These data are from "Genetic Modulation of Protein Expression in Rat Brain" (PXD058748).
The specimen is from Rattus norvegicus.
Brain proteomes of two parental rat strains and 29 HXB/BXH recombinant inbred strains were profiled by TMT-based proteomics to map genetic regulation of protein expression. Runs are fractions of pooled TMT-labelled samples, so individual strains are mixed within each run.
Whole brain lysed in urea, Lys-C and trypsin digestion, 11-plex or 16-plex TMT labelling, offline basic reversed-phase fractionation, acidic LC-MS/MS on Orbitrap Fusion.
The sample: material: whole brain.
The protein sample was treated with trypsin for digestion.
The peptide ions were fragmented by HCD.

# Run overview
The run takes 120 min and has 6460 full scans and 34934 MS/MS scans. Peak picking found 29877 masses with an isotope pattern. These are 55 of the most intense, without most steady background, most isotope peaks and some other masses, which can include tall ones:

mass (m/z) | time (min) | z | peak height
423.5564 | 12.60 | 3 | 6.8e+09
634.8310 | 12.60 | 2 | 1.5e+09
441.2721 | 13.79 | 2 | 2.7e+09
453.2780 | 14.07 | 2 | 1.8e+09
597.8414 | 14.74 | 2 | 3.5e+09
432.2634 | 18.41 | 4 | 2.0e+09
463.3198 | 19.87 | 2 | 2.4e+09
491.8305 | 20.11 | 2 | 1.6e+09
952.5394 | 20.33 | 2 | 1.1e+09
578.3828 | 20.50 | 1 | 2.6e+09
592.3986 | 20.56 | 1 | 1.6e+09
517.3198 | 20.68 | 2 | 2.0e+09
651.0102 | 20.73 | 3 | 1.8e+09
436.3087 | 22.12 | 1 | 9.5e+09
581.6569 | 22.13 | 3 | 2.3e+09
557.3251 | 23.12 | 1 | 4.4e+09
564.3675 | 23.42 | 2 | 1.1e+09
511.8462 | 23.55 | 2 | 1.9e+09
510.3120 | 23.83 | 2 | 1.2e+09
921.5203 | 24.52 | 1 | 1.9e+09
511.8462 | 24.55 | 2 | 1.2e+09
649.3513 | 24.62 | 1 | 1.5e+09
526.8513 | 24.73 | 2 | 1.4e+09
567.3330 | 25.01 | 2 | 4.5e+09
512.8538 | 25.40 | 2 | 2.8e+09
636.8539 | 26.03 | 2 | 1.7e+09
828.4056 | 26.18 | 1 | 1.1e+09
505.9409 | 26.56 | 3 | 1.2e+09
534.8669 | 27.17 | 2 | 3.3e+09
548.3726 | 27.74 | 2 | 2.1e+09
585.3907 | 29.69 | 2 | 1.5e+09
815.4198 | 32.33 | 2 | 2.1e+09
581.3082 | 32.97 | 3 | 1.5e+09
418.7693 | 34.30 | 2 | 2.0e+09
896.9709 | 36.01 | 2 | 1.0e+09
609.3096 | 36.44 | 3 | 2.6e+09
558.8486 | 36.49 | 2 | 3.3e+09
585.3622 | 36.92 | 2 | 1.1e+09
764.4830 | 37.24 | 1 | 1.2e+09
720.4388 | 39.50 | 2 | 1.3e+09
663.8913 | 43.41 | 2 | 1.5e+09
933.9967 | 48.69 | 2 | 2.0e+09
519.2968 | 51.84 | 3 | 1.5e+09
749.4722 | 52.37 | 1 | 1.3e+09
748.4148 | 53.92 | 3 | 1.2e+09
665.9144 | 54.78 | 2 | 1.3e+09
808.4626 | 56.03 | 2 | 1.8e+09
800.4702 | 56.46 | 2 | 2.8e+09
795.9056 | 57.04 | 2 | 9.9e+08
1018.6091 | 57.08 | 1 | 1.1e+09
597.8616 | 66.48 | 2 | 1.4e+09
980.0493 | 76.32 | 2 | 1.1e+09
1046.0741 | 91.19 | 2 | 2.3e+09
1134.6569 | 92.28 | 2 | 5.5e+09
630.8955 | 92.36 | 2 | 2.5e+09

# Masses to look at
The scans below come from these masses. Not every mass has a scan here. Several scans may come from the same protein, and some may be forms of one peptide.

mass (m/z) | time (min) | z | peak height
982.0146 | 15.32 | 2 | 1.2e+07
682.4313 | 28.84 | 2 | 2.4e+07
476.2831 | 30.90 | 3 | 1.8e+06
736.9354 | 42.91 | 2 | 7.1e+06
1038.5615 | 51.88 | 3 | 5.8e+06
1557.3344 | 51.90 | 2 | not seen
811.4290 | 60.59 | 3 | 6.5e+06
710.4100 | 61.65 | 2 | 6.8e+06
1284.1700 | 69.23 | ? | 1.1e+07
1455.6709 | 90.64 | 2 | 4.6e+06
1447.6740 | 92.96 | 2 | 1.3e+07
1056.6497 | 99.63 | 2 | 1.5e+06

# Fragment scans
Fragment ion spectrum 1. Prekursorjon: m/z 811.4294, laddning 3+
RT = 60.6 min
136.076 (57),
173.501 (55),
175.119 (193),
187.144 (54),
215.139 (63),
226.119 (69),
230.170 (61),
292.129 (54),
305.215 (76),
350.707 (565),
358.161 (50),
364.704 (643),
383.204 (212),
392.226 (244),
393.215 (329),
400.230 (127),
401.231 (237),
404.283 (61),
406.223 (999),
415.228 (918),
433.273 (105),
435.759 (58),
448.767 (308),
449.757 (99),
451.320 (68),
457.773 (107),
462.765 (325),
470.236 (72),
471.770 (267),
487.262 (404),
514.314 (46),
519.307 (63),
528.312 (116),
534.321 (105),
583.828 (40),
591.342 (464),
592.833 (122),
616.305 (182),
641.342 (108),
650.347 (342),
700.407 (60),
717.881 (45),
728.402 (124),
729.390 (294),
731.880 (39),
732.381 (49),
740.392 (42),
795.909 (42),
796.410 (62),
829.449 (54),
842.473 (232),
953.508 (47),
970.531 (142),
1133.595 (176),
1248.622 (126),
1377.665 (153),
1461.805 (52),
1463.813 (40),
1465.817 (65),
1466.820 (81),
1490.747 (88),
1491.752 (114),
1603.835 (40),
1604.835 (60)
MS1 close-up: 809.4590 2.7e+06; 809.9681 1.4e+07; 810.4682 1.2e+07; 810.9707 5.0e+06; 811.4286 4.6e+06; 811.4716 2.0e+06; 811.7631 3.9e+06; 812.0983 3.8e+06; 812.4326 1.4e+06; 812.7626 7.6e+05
What each peak is:
- y1 +R, 175.119
- y3 +PQ, 400.230
- y4 +S, 487.262
- y5 +E, 616.305
- y6 +I, 729.390
- y7 +I, 842.473
- y8 +Q, 970.531
- y9 +Y, 1133.595
- y10 +D, 1248.622
- y11 +E, 1377.665
- y12 +L, 1490.747
- y13 +L, 1603.835
- b1 +[+304.2071]-Q, 433.273
- b2 +T, 534.321
- b3 +G, 591.342
- b4 +H, 728.402
- b4 2+, 364.704
- b5 +T, 829.449
- b5 2+, 415.228
- b6 2+ +L, 471.770
- b7 2+ +L, 528.312
- b8 2+ +E, 592.833
- b9 2+ +D, 650.347
- b10 2+ +Y, 731.880
- b11 2+ +Q, 795.909
- y3-NH3, 383.204
- y4-NH3, 470.236
- y8-NH3, 953.508
- b5-H2O 2+, 406.223
- b6-H2O 2+, 462.765
- b7-H2O 2+, 519.307
- b8-H2O 2+, 583.828
- b9-H2O 2+, 641.342
- a4, 700.407
- internal TL-CO, 187.144
- internal TL, 215.139
- internal PQ, 226.119
- internal YQ, 292.129
- internal LED, 358.161
- Y immonium, 136.076
- tag ion, 305.215
- b10 2+ iso1, 732.381
- b11 2+ iso1, 796.410
- y12 iso1, 1491.752
- y13 iso1, 1604.835
Proposed sequence: [+304.2071]-QTGHTLLEDYQIIESPQR (99%)
From: Spartin (Spart, E9PT90)

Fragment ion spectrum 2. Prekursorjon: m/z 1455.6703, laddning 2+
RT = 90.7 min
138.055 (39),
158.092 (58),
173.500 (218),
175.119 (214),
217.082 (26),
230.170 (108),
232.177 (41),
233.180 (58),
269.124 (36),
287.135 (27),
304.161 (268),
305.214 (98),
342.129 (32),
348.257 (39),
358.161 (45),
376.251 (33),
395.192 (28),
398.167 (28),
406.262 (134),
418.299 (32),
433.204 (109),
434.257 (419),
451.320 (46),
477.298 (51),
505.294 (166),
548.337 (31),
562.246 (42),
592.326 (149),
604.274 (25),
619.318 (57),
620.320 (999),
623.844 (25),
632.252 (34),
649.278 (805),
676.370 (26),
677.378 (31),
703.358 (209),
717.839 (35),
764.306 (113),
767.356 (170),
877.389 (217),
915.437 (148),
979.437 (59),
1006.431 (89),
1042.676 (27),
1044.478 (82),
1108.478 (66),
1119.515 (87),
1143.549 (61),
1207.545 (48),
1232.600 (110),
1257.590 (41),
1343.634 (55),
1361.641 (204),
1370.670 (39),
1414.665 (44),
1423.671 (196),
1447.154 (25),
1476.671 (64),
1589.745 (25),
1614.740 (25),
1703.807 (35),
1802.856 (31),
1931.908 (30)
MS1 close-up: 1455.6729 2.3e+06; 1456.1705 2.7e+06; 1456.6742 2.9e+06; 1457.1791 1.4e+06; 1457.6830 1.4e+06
What each peak is:
- y1 +R, 175.119
- y2 +E, 304.161
- y3 +E, 433.204
- y4 +E, 562.246
- y5 +S, 649.278
- y6 +D, 764.306
- y7 +L, 877.389
- y8 +E, 1006.431
- y9 +L, 1119.515
- y10 +L, 1232.600
- y11 +E, 1361.641
- y12 +D, 1476.671
- y13 +I, 1589.745
- y14 +N, 1703.807
- y15 +V, 1802.856
- y16 +E, 1931.908
- b1 +[+304.2071]-E, 434.257
- b2 +A, 505.294
- b3 +D, 620.320
- b4 +M[+15.9949], 767.356
- b6 +PD, 979.437
- b7 +E, 1108.478
- b8 +V, 1207.545
- y1-NH3, 158.092
- y2-NH3, 287.135
- y5-NH3, 632.252
- y11-H2O, 1343.634
- b4-CH4SO, 703.358
- b6-CH4SO, 915.437
- b7-CH4SO, 1044.478
- b8-CH4SO, 1143.549
- b9-CH4SO, 1257.590
- b10-CH4SO, 1370.670
- b12-CH4SO, 1614.740
- a1, 406.262
- a2, 477.298
- a3, 592.326
- prec-CH4SO 2+, 1423.671
- prec-NH3 2+, 1447.154
- internal SE, 217.082
- internal PDE, 342.129
- internal IDE, 358.161
- tag ion, 305.214
Proposed sequence: [+304.2071]-EADM[+15.9949]PDEVNIDELLELDSEEER (99%)
From: Protein phosphatase 1 regulatory subunit 14A (Ppp1r14a, Q99MC0)

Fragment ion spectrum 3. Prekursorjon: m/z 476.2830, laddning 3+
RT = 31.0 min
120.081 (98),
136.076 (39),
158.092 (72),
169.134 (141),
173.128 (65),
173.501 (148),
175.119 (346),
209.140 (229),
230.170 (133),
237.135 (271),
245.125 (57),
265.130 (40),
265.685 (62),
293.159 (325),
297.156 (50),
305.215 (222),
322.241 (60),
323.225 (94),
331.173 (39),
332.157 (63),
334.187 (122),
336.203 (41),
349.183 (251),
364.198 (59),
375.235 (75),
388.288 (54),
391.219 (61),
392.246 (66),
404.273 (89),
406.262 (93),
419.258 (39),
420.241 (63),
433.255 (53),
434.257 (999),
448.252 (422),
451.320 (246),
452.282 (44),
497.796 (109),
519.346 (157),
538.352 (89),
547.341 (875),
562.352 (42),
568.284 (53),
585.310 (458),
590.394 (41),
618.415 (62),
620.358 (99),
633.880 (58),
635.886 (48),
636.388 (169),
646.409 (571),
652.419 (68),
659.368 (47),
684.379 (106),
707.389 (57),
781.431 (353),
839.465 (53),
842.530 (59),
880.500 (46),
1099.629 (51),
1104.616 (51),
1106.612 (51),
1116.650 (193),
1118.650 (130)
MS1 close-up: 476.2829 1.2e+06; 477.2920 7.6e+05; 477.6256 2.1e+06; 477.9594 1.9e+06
What each peak is:
- y1 +R, 175.119
- y3 +SS, 349.183
- y4 +V, 448.252
- y5 +H, 585.310
- y5 2+, 293.159
- y6 +V, 684.379
- y7 +P, 781.431
- y7 2+, 391.219
- y8 +V, 880.500
- b1 +[+304.2071]-E, 434.257
- b2 +I, 547.341
- b3 +V, 646.409
- b5 +PV, 842.530
- y1-NH3, 158.092
- y2-NH3, 245.125
- y3-H2O, 331.173
- y3-NH3, 332.157
- y5-NH3, 568.284
- a1, 406.262
- a2, 519.346
- a3, 618.415
- internal VH-CO, 209.140
- internal VH, 237.135
- internal PVH, 334.187
- internal VHV, 336.203
- internal VPVH, 433.255
- tag ion, 305.215
Proposed sequence: [+304.2071]-EIVPVHVSSR (99%)
From: Acetyl-CoA acetyltransferase, cytosolic (Acat2, Q5XI22)

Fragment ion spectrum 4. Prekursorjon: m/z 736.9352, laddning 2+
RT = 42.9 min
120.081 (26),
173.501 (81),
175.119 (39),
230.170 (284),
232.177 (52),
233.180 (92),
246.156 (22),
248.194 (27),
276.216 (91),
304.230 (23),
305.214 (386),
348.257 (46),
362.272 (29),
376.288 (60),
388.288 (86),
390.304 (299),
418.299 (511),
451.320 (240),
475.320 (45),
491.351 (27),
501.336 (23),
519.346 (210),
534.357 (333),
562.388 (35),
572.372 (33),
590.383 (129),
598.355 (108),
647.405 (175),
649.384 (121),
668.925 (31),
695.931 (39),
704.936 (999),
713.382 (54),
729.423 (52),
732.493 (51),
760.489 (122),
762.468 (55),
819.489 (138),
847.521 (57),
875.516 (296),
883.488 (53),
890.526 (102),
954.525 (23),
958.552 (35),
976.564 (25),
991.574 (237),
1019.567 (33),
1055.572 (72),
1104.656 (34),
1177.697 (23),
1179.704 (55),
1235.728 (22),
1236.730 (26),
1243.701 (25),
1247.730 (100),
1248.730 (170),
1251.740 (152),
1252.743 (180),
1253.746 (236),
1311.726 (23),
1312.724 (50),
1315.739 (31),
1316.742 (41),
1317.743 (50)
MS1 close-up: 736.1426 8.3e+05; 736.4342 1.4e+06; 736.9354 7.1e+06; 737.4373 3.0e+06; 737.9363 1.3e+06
What each peak is:
- y1 +K[+304.2071], 451.320
- y2 +M[+15.9949], 598.355
- y3 +D, 713.382
- y5 +GL, 883.488
- y6 +A, 954.525
- y7 +T, 1055.572
- b1 +[+304.2071]-I, 418.299
- b2 +T, 519.346
- b3 +A, 590.383
- b4 +G, 647.405
- b5 +L, 760.489
- b6 +D, 875.516
- y2-CH4SO, 534.357
- y3-CH4SO, 649.384
- y4-CH4SO, 762.468
- y5-CH4SO, 819.489
- y6-CH4SO, 890.526
- y7-CH4SO, 991.574
- b2-H2O, 501.336
- b3-H2O, 572.372
- b7-CH4SO, 958.552
- a1, 390.304
- a2, 491.351
- a3, 562.388
- a5, 732.493
- a6, 847.521
- prec-CH4SO 2+, 704.936
- tag ion, 305.214
Proposed sequence: [+304.2071]-ITAGLDM[+15.9949]K[+304.2071] (99%)
From: T-complex protein 1 subunit beta (Cct2, Q5XIM9)

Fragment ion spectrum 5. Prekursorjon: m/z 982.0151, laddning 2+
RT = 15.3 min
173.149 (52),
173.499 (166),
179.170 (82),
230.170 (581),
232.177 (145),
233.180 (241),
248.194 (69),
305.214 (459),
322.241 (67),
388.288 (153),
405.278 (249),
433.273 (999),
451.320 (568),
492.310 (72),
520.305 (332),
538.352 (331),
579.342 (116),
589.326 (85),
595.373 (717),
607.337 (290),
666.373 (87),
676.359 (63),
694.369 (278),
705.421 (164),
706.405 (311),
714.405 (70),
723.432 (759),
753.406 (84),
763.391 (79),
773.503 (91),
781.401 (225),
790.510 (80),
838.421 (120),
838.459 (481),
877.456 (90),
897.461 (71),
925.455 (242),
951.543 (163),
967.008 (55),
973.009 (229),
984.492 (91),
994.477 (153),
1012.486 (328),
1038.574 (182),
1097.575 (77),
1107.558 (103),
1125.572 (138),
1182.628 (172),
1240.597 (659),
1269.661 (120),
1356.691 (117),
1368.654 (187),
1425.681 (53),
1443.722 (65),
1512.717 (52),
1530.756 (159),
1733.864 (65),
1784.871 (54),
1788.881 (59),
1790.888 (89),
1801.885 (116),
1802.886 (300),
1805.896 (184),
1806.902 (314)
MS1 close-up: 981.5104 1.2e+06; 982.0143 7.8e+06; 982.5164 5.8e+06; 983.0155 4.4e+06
What each peak is:
- y1 +K[+304.2071], 451.320
- y2 +S, 538.352
- y3 +G, 595.373
- y4 +Q, 723.432
- y5 +D, 838.459
- y6 +I, 951.543
- y7 +S, 1038.574
- y9 +GS, 1182.628
- y10 +S, 1269.661
- y11 +S, 1356.691
- y12 +S, 1443.722
- y13 +S, 1530.756
- b1 +[+304.2071]-Q, 433.273
- b2 +S, 520.305
- b3 +S, 607.337
- b4 +S, 694.369
- b5 +S, 781.401
- b6 +G, 838.421
- b7 +S, 925.455
- b8 +S, 1012.486
- b9 +I, 1125.572
- b10 +D, 1240.597
- b11 +Q, 1368.654
- b12 +G, 1425.681
- b13 +S, 1512.717
- y4-H2O, 705.421
- y4-NH3, 706.405
- b3-H2O, 589.326
- b4-H2O, 676.359
- b5-H2O, 763.391
- b8-H2O, 994.477
- b9-H2O, 1107.558
- a1, 405.278
- a2, 492.310
- a3, 579.342
- a4, 666.373
- a5, 753.406
- a7, 897.461
- a8, 984.492
- a9, 1097.575
- prec-H2O 2+, 973.009
- tag ion, 305.214
Proposed sequence: [+304.2071]-QSSSSGSSIDQGSK[+304.2071] (99%)
From: Spartin (Spart, E9PT90)

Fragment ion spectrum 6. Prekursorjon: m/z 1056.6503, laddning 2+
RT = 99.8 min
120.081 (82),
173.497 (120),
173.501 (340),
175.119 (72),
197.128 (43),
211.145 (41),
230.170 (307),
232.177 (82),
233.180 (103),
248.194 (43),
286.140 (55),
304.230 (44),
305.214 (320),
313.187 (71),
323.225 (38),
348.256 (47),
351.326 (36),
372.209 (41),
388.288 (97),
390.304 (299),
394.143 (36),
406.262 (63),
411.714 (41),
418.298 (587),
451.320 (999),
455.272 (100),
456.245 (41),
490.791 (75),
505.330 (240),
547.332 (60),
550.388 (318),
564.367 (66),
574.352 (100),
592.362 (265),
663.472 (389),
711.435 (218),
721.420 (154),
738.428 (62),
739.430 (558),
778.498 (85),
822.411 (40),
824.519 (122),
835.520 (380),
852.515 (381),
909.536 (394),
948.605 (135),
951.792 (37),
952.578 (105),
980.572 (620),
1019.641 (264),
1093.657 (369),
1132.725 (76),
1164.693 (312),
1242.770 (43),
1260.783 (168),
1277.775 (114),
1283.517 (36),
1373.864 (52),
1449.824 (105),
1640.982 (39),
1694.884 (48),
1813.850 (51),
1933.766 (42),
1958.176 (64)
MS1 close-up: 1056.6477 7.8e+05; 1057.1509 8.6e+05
What each peak is:
- y1 +K[+304.2071], 451.320
- y2 +V, 550.388
- y3 +L, 663.472
- y4 +D, 778.498
- y5 +G, 835.520
- y6 +I, 948.605
- y7 +A, 1019.641
- y8 +I, 1132.725
- y10 +GA, 1260.783
- y11 +I, 1373.864
- b1 +[+304.2071]-L, 418.298
- b2 +S, 505.330
- b3 +S, 592.362
- b4 +F, 739.430
- b5 +I, 852.515
- b6 +G, 909.536
- b7 +A, 980.572
- b8 +I, 1093.657
- b9 +A, 1164.693
- b10 +I, 1277.775
- b12 +GD, 1449.824
- y10-H2O, 1242.770
- b3-H2O, 574.352
- b4-H2O, 721.420
- a1, 390.304
- a3, 564.367
- a4, 711.435
- a5, 824.519
- a7, 952.578
- internal IGD, 286.140
- internal GAIA, 313.187
- F immonium, 120.081
- tag ion, 305.214
Proposed sequence: [+304.2071]-LSSFIGAIAIGDLVK[+304.2071] (99%)
From: T-complex protein 1 subunit beta (Cct2, Q5XIM9)

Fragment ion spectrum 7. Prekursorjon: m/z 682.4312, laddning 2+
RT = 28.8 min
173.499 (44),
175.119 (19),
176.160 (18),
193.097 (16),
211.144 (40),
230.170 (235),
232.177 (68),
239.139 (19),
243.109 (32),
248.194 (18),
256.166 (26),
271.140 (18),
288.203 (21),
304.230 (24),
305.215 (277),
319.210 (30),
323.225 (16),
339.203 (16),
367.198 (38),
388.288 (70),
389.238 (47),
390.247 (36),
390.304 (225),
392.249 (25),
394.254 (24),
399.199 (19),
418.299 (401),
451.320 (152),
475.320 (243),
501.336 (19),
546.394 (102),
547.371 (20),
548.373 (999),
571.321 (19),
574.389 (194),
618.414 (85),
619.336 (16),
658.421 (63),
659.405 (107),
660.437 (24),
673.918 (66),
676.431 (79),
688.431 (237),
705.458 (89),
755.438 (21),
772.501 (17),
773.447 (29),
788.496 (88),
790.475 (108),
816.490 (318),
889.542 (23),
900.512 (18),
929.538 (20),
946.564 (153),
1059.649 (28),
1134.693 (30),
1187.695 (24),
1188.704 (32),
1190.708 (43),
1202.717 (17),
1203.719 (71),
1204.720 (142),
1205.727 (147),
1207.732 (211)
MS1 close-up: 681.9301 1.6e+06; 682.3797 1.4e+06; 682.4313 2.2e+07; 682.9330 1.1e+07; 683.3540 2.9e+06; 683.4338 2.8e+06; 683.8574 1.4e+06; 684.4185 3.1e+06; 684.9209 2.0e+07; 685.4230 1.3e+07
What each peak is:
- y1 +K[+304.2071], 451.320
- y2 +P, 548.373
- y3 +Q, 676.431
- y4 +N, 790.475
- y5 +V, 889.542
- y6 +G, 946.564
- b1 +[+304.2071]-I, 418.299
- b2 +G, 475.320
- b3 +V, 574.389
- b4 +N, 688.431
- b5 +Q, 816.490
- y3-H2O, 658.421
- y3-NH3, 659.405
- y4-NH3, 773.447
- y6-NH3, 929.538
- a1, 390.304
- a3, 546.394
- a4, 660.437
- a5, 788.496
- prec-NH3 2+, 673.918
- internal NQ, 243.109
- internal GVN, 271.140
- internal GVNQ, 399.199
- tag ion, 305.215
Proposed sequence: [+304.2071]-IGVNQPK[+304.2071] (99%)
From: T-complex protein 1 subunit beta (Cct2, Q5XIM9)

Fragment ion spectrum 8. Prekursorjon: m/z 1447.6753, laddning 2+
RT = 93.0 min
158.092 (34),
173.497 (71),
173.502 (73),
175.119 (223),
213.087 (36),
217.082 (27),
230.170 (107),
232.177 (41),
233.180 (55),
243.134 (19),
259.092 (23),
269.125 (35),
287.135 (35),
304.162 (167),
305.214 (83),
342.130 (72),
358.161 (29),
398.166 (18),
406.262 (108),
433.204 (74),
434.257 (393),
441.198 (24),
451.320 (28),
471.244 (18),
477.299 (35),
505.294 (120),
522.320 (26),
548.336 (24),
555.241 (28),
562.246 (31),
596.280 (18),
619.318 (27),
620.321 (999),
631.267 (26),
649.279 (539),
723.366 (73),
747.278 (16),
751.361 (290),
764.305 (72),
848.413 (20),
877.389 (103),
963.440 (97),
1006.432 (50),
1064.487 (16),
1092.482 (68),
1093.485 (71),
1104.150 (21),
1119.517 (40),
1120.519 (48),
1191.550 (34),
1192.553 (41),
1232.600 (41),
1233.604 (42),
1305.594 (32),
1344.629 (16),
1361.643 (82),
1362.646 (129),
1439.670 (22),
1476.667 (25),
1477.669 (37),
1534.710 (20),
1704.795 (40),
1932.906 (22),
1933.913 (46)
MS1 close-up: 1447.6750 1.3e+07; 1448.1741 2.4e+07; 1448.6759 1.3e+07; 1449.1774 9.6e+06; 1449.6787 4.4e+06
Against scan 2, this peptide measures about 15.99 Da lighter. Shared peaks include that scan's y5, y6, y7, y8, y9, y10, y11 and y12. Shifted by that mass: scan 2's b4 to 751.361, b6 to 963.440, b7 to 1092.482, b8 to 1191.550.
What each peak is:
- y1 +R, 175.119
- y2 +E, 304.162
- y3 +E, 433.204
- y4 +E, 562.246
- y5 +S, 649.279
- y6 +D, 764.305
- y7 +L, 877.389
- y8 +E, 1006.432
- y9 +L, 1119.517
- y10 +L, 1232.600
- y11 +E, 1361.643
- y12 +D, 1476.667
- b1 +[+304.2071]-E, 434.257
- b2 +A, 505.294
- b3 +D, 620.321
- b4 +M, 751.361
- b5 +P, 848.413
- b6 +D, 963.440
- b7 +E, 1092.482
- b8 +V, 1191.550
- b9 +N, 1305.594
- y1-NH3, 158.092
- y2-NH3, 287.135
- y5-H2O, 631.267
- y6-NH3, 747.278
- a1, 406.262
- a2, 477.299
- a4, 723.366
- a7, 1064.487
- internal PD, 213.087
- internal SE, 217.082
- internal EL, 243.134
- internal EE, 259.092
- internal PDE, 342.130
- internal IDE, 358.161
- internal PDEV, 441.198
- internal IDEL, 471.244
- internal PDEVN, 555.241
- tag ion, 305.214
- b7 iso1, 1093.485
- y9 iso1, 1120.519
- b8 iso1, 1192.553
- y10 iso1, 1233.604
- y11 iso1, 1362.646
- y12 iso1, 1477.669
Proposed sequence: [+304.2071]-EADMPDEVNIDELLELDSEEER (99%)
From: Protein phosphatase 1 regulatory subunit 14A (Ppp1r14a, Q99MC0)

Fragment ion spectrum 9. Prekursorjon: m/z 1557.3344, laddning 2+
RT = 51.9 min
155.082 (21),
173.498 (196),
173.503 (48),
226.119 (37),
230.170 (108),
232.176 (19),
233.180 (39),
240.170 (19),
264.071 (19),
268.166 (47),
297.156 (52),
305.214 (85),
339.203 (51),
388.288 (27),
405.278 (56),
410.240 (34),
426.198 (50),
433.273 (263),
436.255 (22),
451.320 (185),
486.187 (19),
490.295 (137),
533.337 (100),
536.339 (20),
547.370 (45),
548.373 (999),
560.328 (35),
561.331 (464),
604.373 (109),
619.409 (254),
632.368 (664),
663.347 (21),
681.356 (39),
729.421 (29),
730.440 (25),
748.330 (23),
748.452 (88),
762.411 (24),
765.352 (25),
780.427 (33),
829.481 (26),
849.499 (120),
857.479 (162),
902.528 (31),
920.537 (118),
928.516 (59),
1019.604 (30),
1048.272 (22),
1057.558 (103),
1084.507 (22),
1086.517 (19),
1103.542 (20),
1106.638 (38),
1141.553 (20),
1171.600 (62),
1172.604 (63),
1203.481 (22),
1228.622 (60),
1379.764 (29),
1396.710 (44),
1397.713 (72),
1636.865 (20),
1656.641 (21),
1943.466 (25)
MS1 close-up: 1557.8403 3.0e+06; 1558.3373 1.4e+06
What each peak is:
- y1 +K[+304.2071], 451.320
- y2 +P, 548.373
- y3 +A, 619.409
- y4 +E, 748.452
- y5 +T, 849.499
- y6 +A, 920.537
- y7 +V, 1019.604
- y8 +S, 1106.638
- y11 +ATT, 1379.764
- b1 +[+304.2071]-Q, 433.273
- b2 +G, 490.295
- b3 +A, 561.331
- b4 +A, 632.368
- b5 +P, 729.421
- b6 +Q, 857.479
- b7 +A, 928.516
- b8 +E, 1057.558
- b9 +N, 1171.600
- b10 +G, 1228.622
- b12 +PA, 1396.710
- y4-H2O, 730.440
- y6-H2O, 902.528
- a1, 405.278
- a3, 533.337
- a4, 604.373
- a6, 829.481
- internal GP, 155.082
- internal PQ, 226.119
- internal PGL, 268.166
- internal APQ, 297.156
- internal APGL, 339.203
- internal PGLAA, 410.240
- internal PQAE, 426.198
- internal PAPGL, 436.255
- tag ion, 305.214
- b9 iso1, 1172.604
- b12 iso1, 1397.713
Proposed sequence: [+304.2071]-QGAAPQAENGPAPGLAATTSVATEAPK[+304.2071] (99%)
From: Spliceosome associated factor 3, U4/U6 recycling protein (Sart3, D3ZAS8)

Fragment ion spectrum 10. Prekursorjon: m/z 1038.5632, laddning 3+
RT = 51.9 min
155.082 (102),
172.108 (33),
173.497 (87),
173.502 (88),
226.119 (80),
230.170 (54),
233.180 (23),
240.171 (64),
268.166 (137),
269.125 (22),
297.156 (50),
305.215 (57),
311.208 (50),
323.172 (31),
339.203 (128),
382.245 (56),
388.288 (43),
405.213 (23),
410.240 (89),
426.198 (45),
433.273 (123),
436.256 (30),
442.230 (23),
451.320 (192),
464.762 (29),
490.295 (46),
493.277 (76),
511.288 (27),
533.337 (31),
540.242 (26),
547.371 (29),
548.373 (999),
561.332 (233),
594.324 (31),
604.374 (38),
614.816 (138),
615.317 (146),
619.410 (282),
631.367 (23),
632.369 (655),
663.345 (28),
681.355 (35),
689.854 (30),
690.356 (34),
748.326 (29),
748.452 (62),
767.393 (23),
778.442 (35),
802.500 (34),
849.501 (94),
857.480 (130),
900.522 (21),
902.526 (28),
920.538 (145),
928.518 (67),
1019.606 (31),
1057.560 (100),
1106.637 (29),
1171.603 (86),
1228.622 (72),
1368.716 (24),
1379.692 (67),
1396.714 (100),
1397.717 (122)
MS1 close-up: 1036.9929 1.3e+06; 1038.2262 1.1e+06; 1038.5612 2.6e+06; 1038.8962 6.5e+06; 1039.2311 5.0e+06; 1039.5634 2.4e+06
Same neutral mass as scan 9, at another charge and at about the same time. Shared peaks include that scan's y1, y2, y3, y4, y5, y6, y7 and y8.
What each peak is:
- y1 +K[+304.2071], 451.320
- y2 +P, 548.373
- y3 +A, 619.410
- y4 +E, 748.452
- y5 +T, 849.501
- y6 +A, 920.538
- y7 +V, 1019.606
- y8 +S, 1106.637
- b1 +[+304.2071]-Q, 433.273
- b2 +G, 490.295
- b3 +A, 561.332
- b4 +A, 632.369
- b6 +PQ, 857.480
- b7 +A, 928.518
- b8 +E, 1057.560
- b9 +N, 1171.603
- b10 +G, 1228.622
- b12 +PA, 1396.714
- y6-H2O, 902.526
- b12-NH3, 1379.692
- a3, 533.337
- a4, 604.374
- a7, 900.522
- a12, 1368.716
- internal GP, 155.082
- internal PQ, 226.119
- internal PGL, 268.166
- internal NGP, 269.125
- internal APQ, 297.156
- internal GPAP, 323.172
- internal APGL, 339.203
- internal PGLAA, 410.240
- internal PQAE, 426.198
- internal PAPGL, 436.256
- internal PGLAAT, 511.288
- internal PQAEN, 540.242
- tag ion, 305.215
- b12 iso1, 1397.717
Proposed sequence: [+304.2071]-QGAAPQAENGPAPGLAATTSVATEAPK[+304.2071] (99%)
From: Spliceosome associated factor 3, U4/U6 recycling protein (Sart3, D3ZAS8)

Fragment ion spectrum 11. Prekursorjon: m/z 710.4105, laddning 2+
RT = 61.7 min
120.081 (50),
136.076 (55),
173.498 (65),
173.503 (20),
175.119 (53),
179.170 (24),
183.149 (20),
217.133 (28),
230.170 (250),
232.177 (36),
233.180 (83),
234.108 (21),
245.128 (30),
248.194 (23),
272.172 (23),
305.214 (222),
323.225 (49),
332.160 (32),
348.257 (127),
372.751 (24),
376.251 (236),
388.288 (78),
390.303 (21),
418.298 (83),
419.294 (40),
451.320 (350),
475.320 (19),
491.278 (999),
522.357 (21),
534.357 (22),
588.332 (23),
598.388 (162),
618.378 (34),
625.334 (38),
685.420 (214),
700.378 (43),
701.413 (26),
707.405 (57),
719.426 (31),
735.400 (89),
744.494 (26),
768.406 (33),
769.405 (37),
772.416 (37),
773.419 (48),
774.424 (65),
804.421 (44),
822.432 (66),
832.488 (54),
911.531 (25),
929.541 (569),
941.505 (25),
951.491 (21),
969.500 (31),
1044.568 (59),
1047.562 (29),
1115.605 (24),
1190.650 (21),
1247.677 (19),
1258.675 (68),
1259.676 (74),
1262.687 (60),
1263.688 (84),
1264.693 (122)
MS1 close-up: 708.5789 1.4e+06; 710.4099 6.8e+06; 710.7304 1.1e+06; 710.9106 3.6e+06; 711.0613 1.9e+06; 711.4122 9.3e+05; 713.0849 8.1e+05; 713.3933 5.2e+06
What each peak is:
- y1 +K[+304.2071], 451.320
- y2 +F, 598.388
- y3 +S, 685.420
- y4 +F, 832.488
- y5 +P, 929.541
- y6 +D, 1044.568
- b1 +[+304.2071]-A, 376.251
- b2 +D, 491.278
- b3 +P, 588.332
- b4 +F, 735.400
- b5 +S, 822.432
- b6 +F, 969.500
- y5-H2O, 911.531
- b5-H2O, 804.421
- b6-H2O, 951.491
- a1, 348.257
- a4, 707.405
- a6, 941.505
- internal PF-CO, 217.133
- internal PF, 245.128
- internal PFS, 332.160
- F immonium, 120.081
- tag ion, 305.214
Proposed sequence: [+304.2071]-ADPFSFK[+304.2071] (99%)
From: mitogen-activated protein kinase kinase kinase (Map3k5, A0A8I6AEL0)

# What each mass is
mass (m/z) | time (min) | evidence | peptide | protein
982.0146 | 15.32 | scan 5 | [+304.2071]-QSSSSGSSIDQGSK[+304.2071] | Spart
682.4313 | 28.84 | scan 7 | [+304.2071]-IGVNQPK[+304.2071] | Cct2
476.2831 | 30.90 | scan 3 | [+304.2071]-EIVPVHVSSR | Acat2
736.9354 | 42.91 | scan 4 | [+304.2071]-ITAGLDM[+15.9949]K[+304.2071] | Cct2
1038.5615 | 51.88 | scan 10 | [+304.2071]-QGAAPQAENGPAPGLAATTSVATEAPK[+304.2071] | Sart3
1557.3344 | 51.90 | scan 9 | [+304.2071]-QGAAPQAENGPAPGLAATTSVATEAPK[+304.2071] | Sart3
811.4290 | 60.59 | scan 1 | [+304.2071]-QTGHTLLEDYQIIESPQR | Spart
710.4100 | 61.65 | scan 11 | [+304.2071]-ADPFSFK[+304.2071] | Map3k5
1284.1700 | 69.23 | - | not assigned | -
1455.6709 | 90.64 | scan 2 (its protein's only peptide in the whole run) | [+304.2071]-EADM[+15.9949]PDEVNIDELLELDSEEER | Ppp1r14a (rests on one peptide)
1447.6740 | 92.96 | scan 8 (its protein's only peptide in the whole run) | [+304.2071]-EADMPDEVNIDELLELDSEEER | Ppp1r14a (rests on one peptide)
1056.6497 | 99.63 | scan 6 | [+304.2071]-LSSFIGAIAIGDLVK[+304.2071] | Cct2

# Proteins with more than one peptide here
- Scans 1 and 5: 2 peptides of Spartin (Spart, E9PT90). These scans cover residues 379-392 and 634-651 of its 682 residues.
- Scans 4, 6 and 7: 3 peptides of T-complex protein 1 subunit beta (Cct2, Q5XIM9). These scans cover residues 26-40, 224-230 and 474-481 of its 535 residues.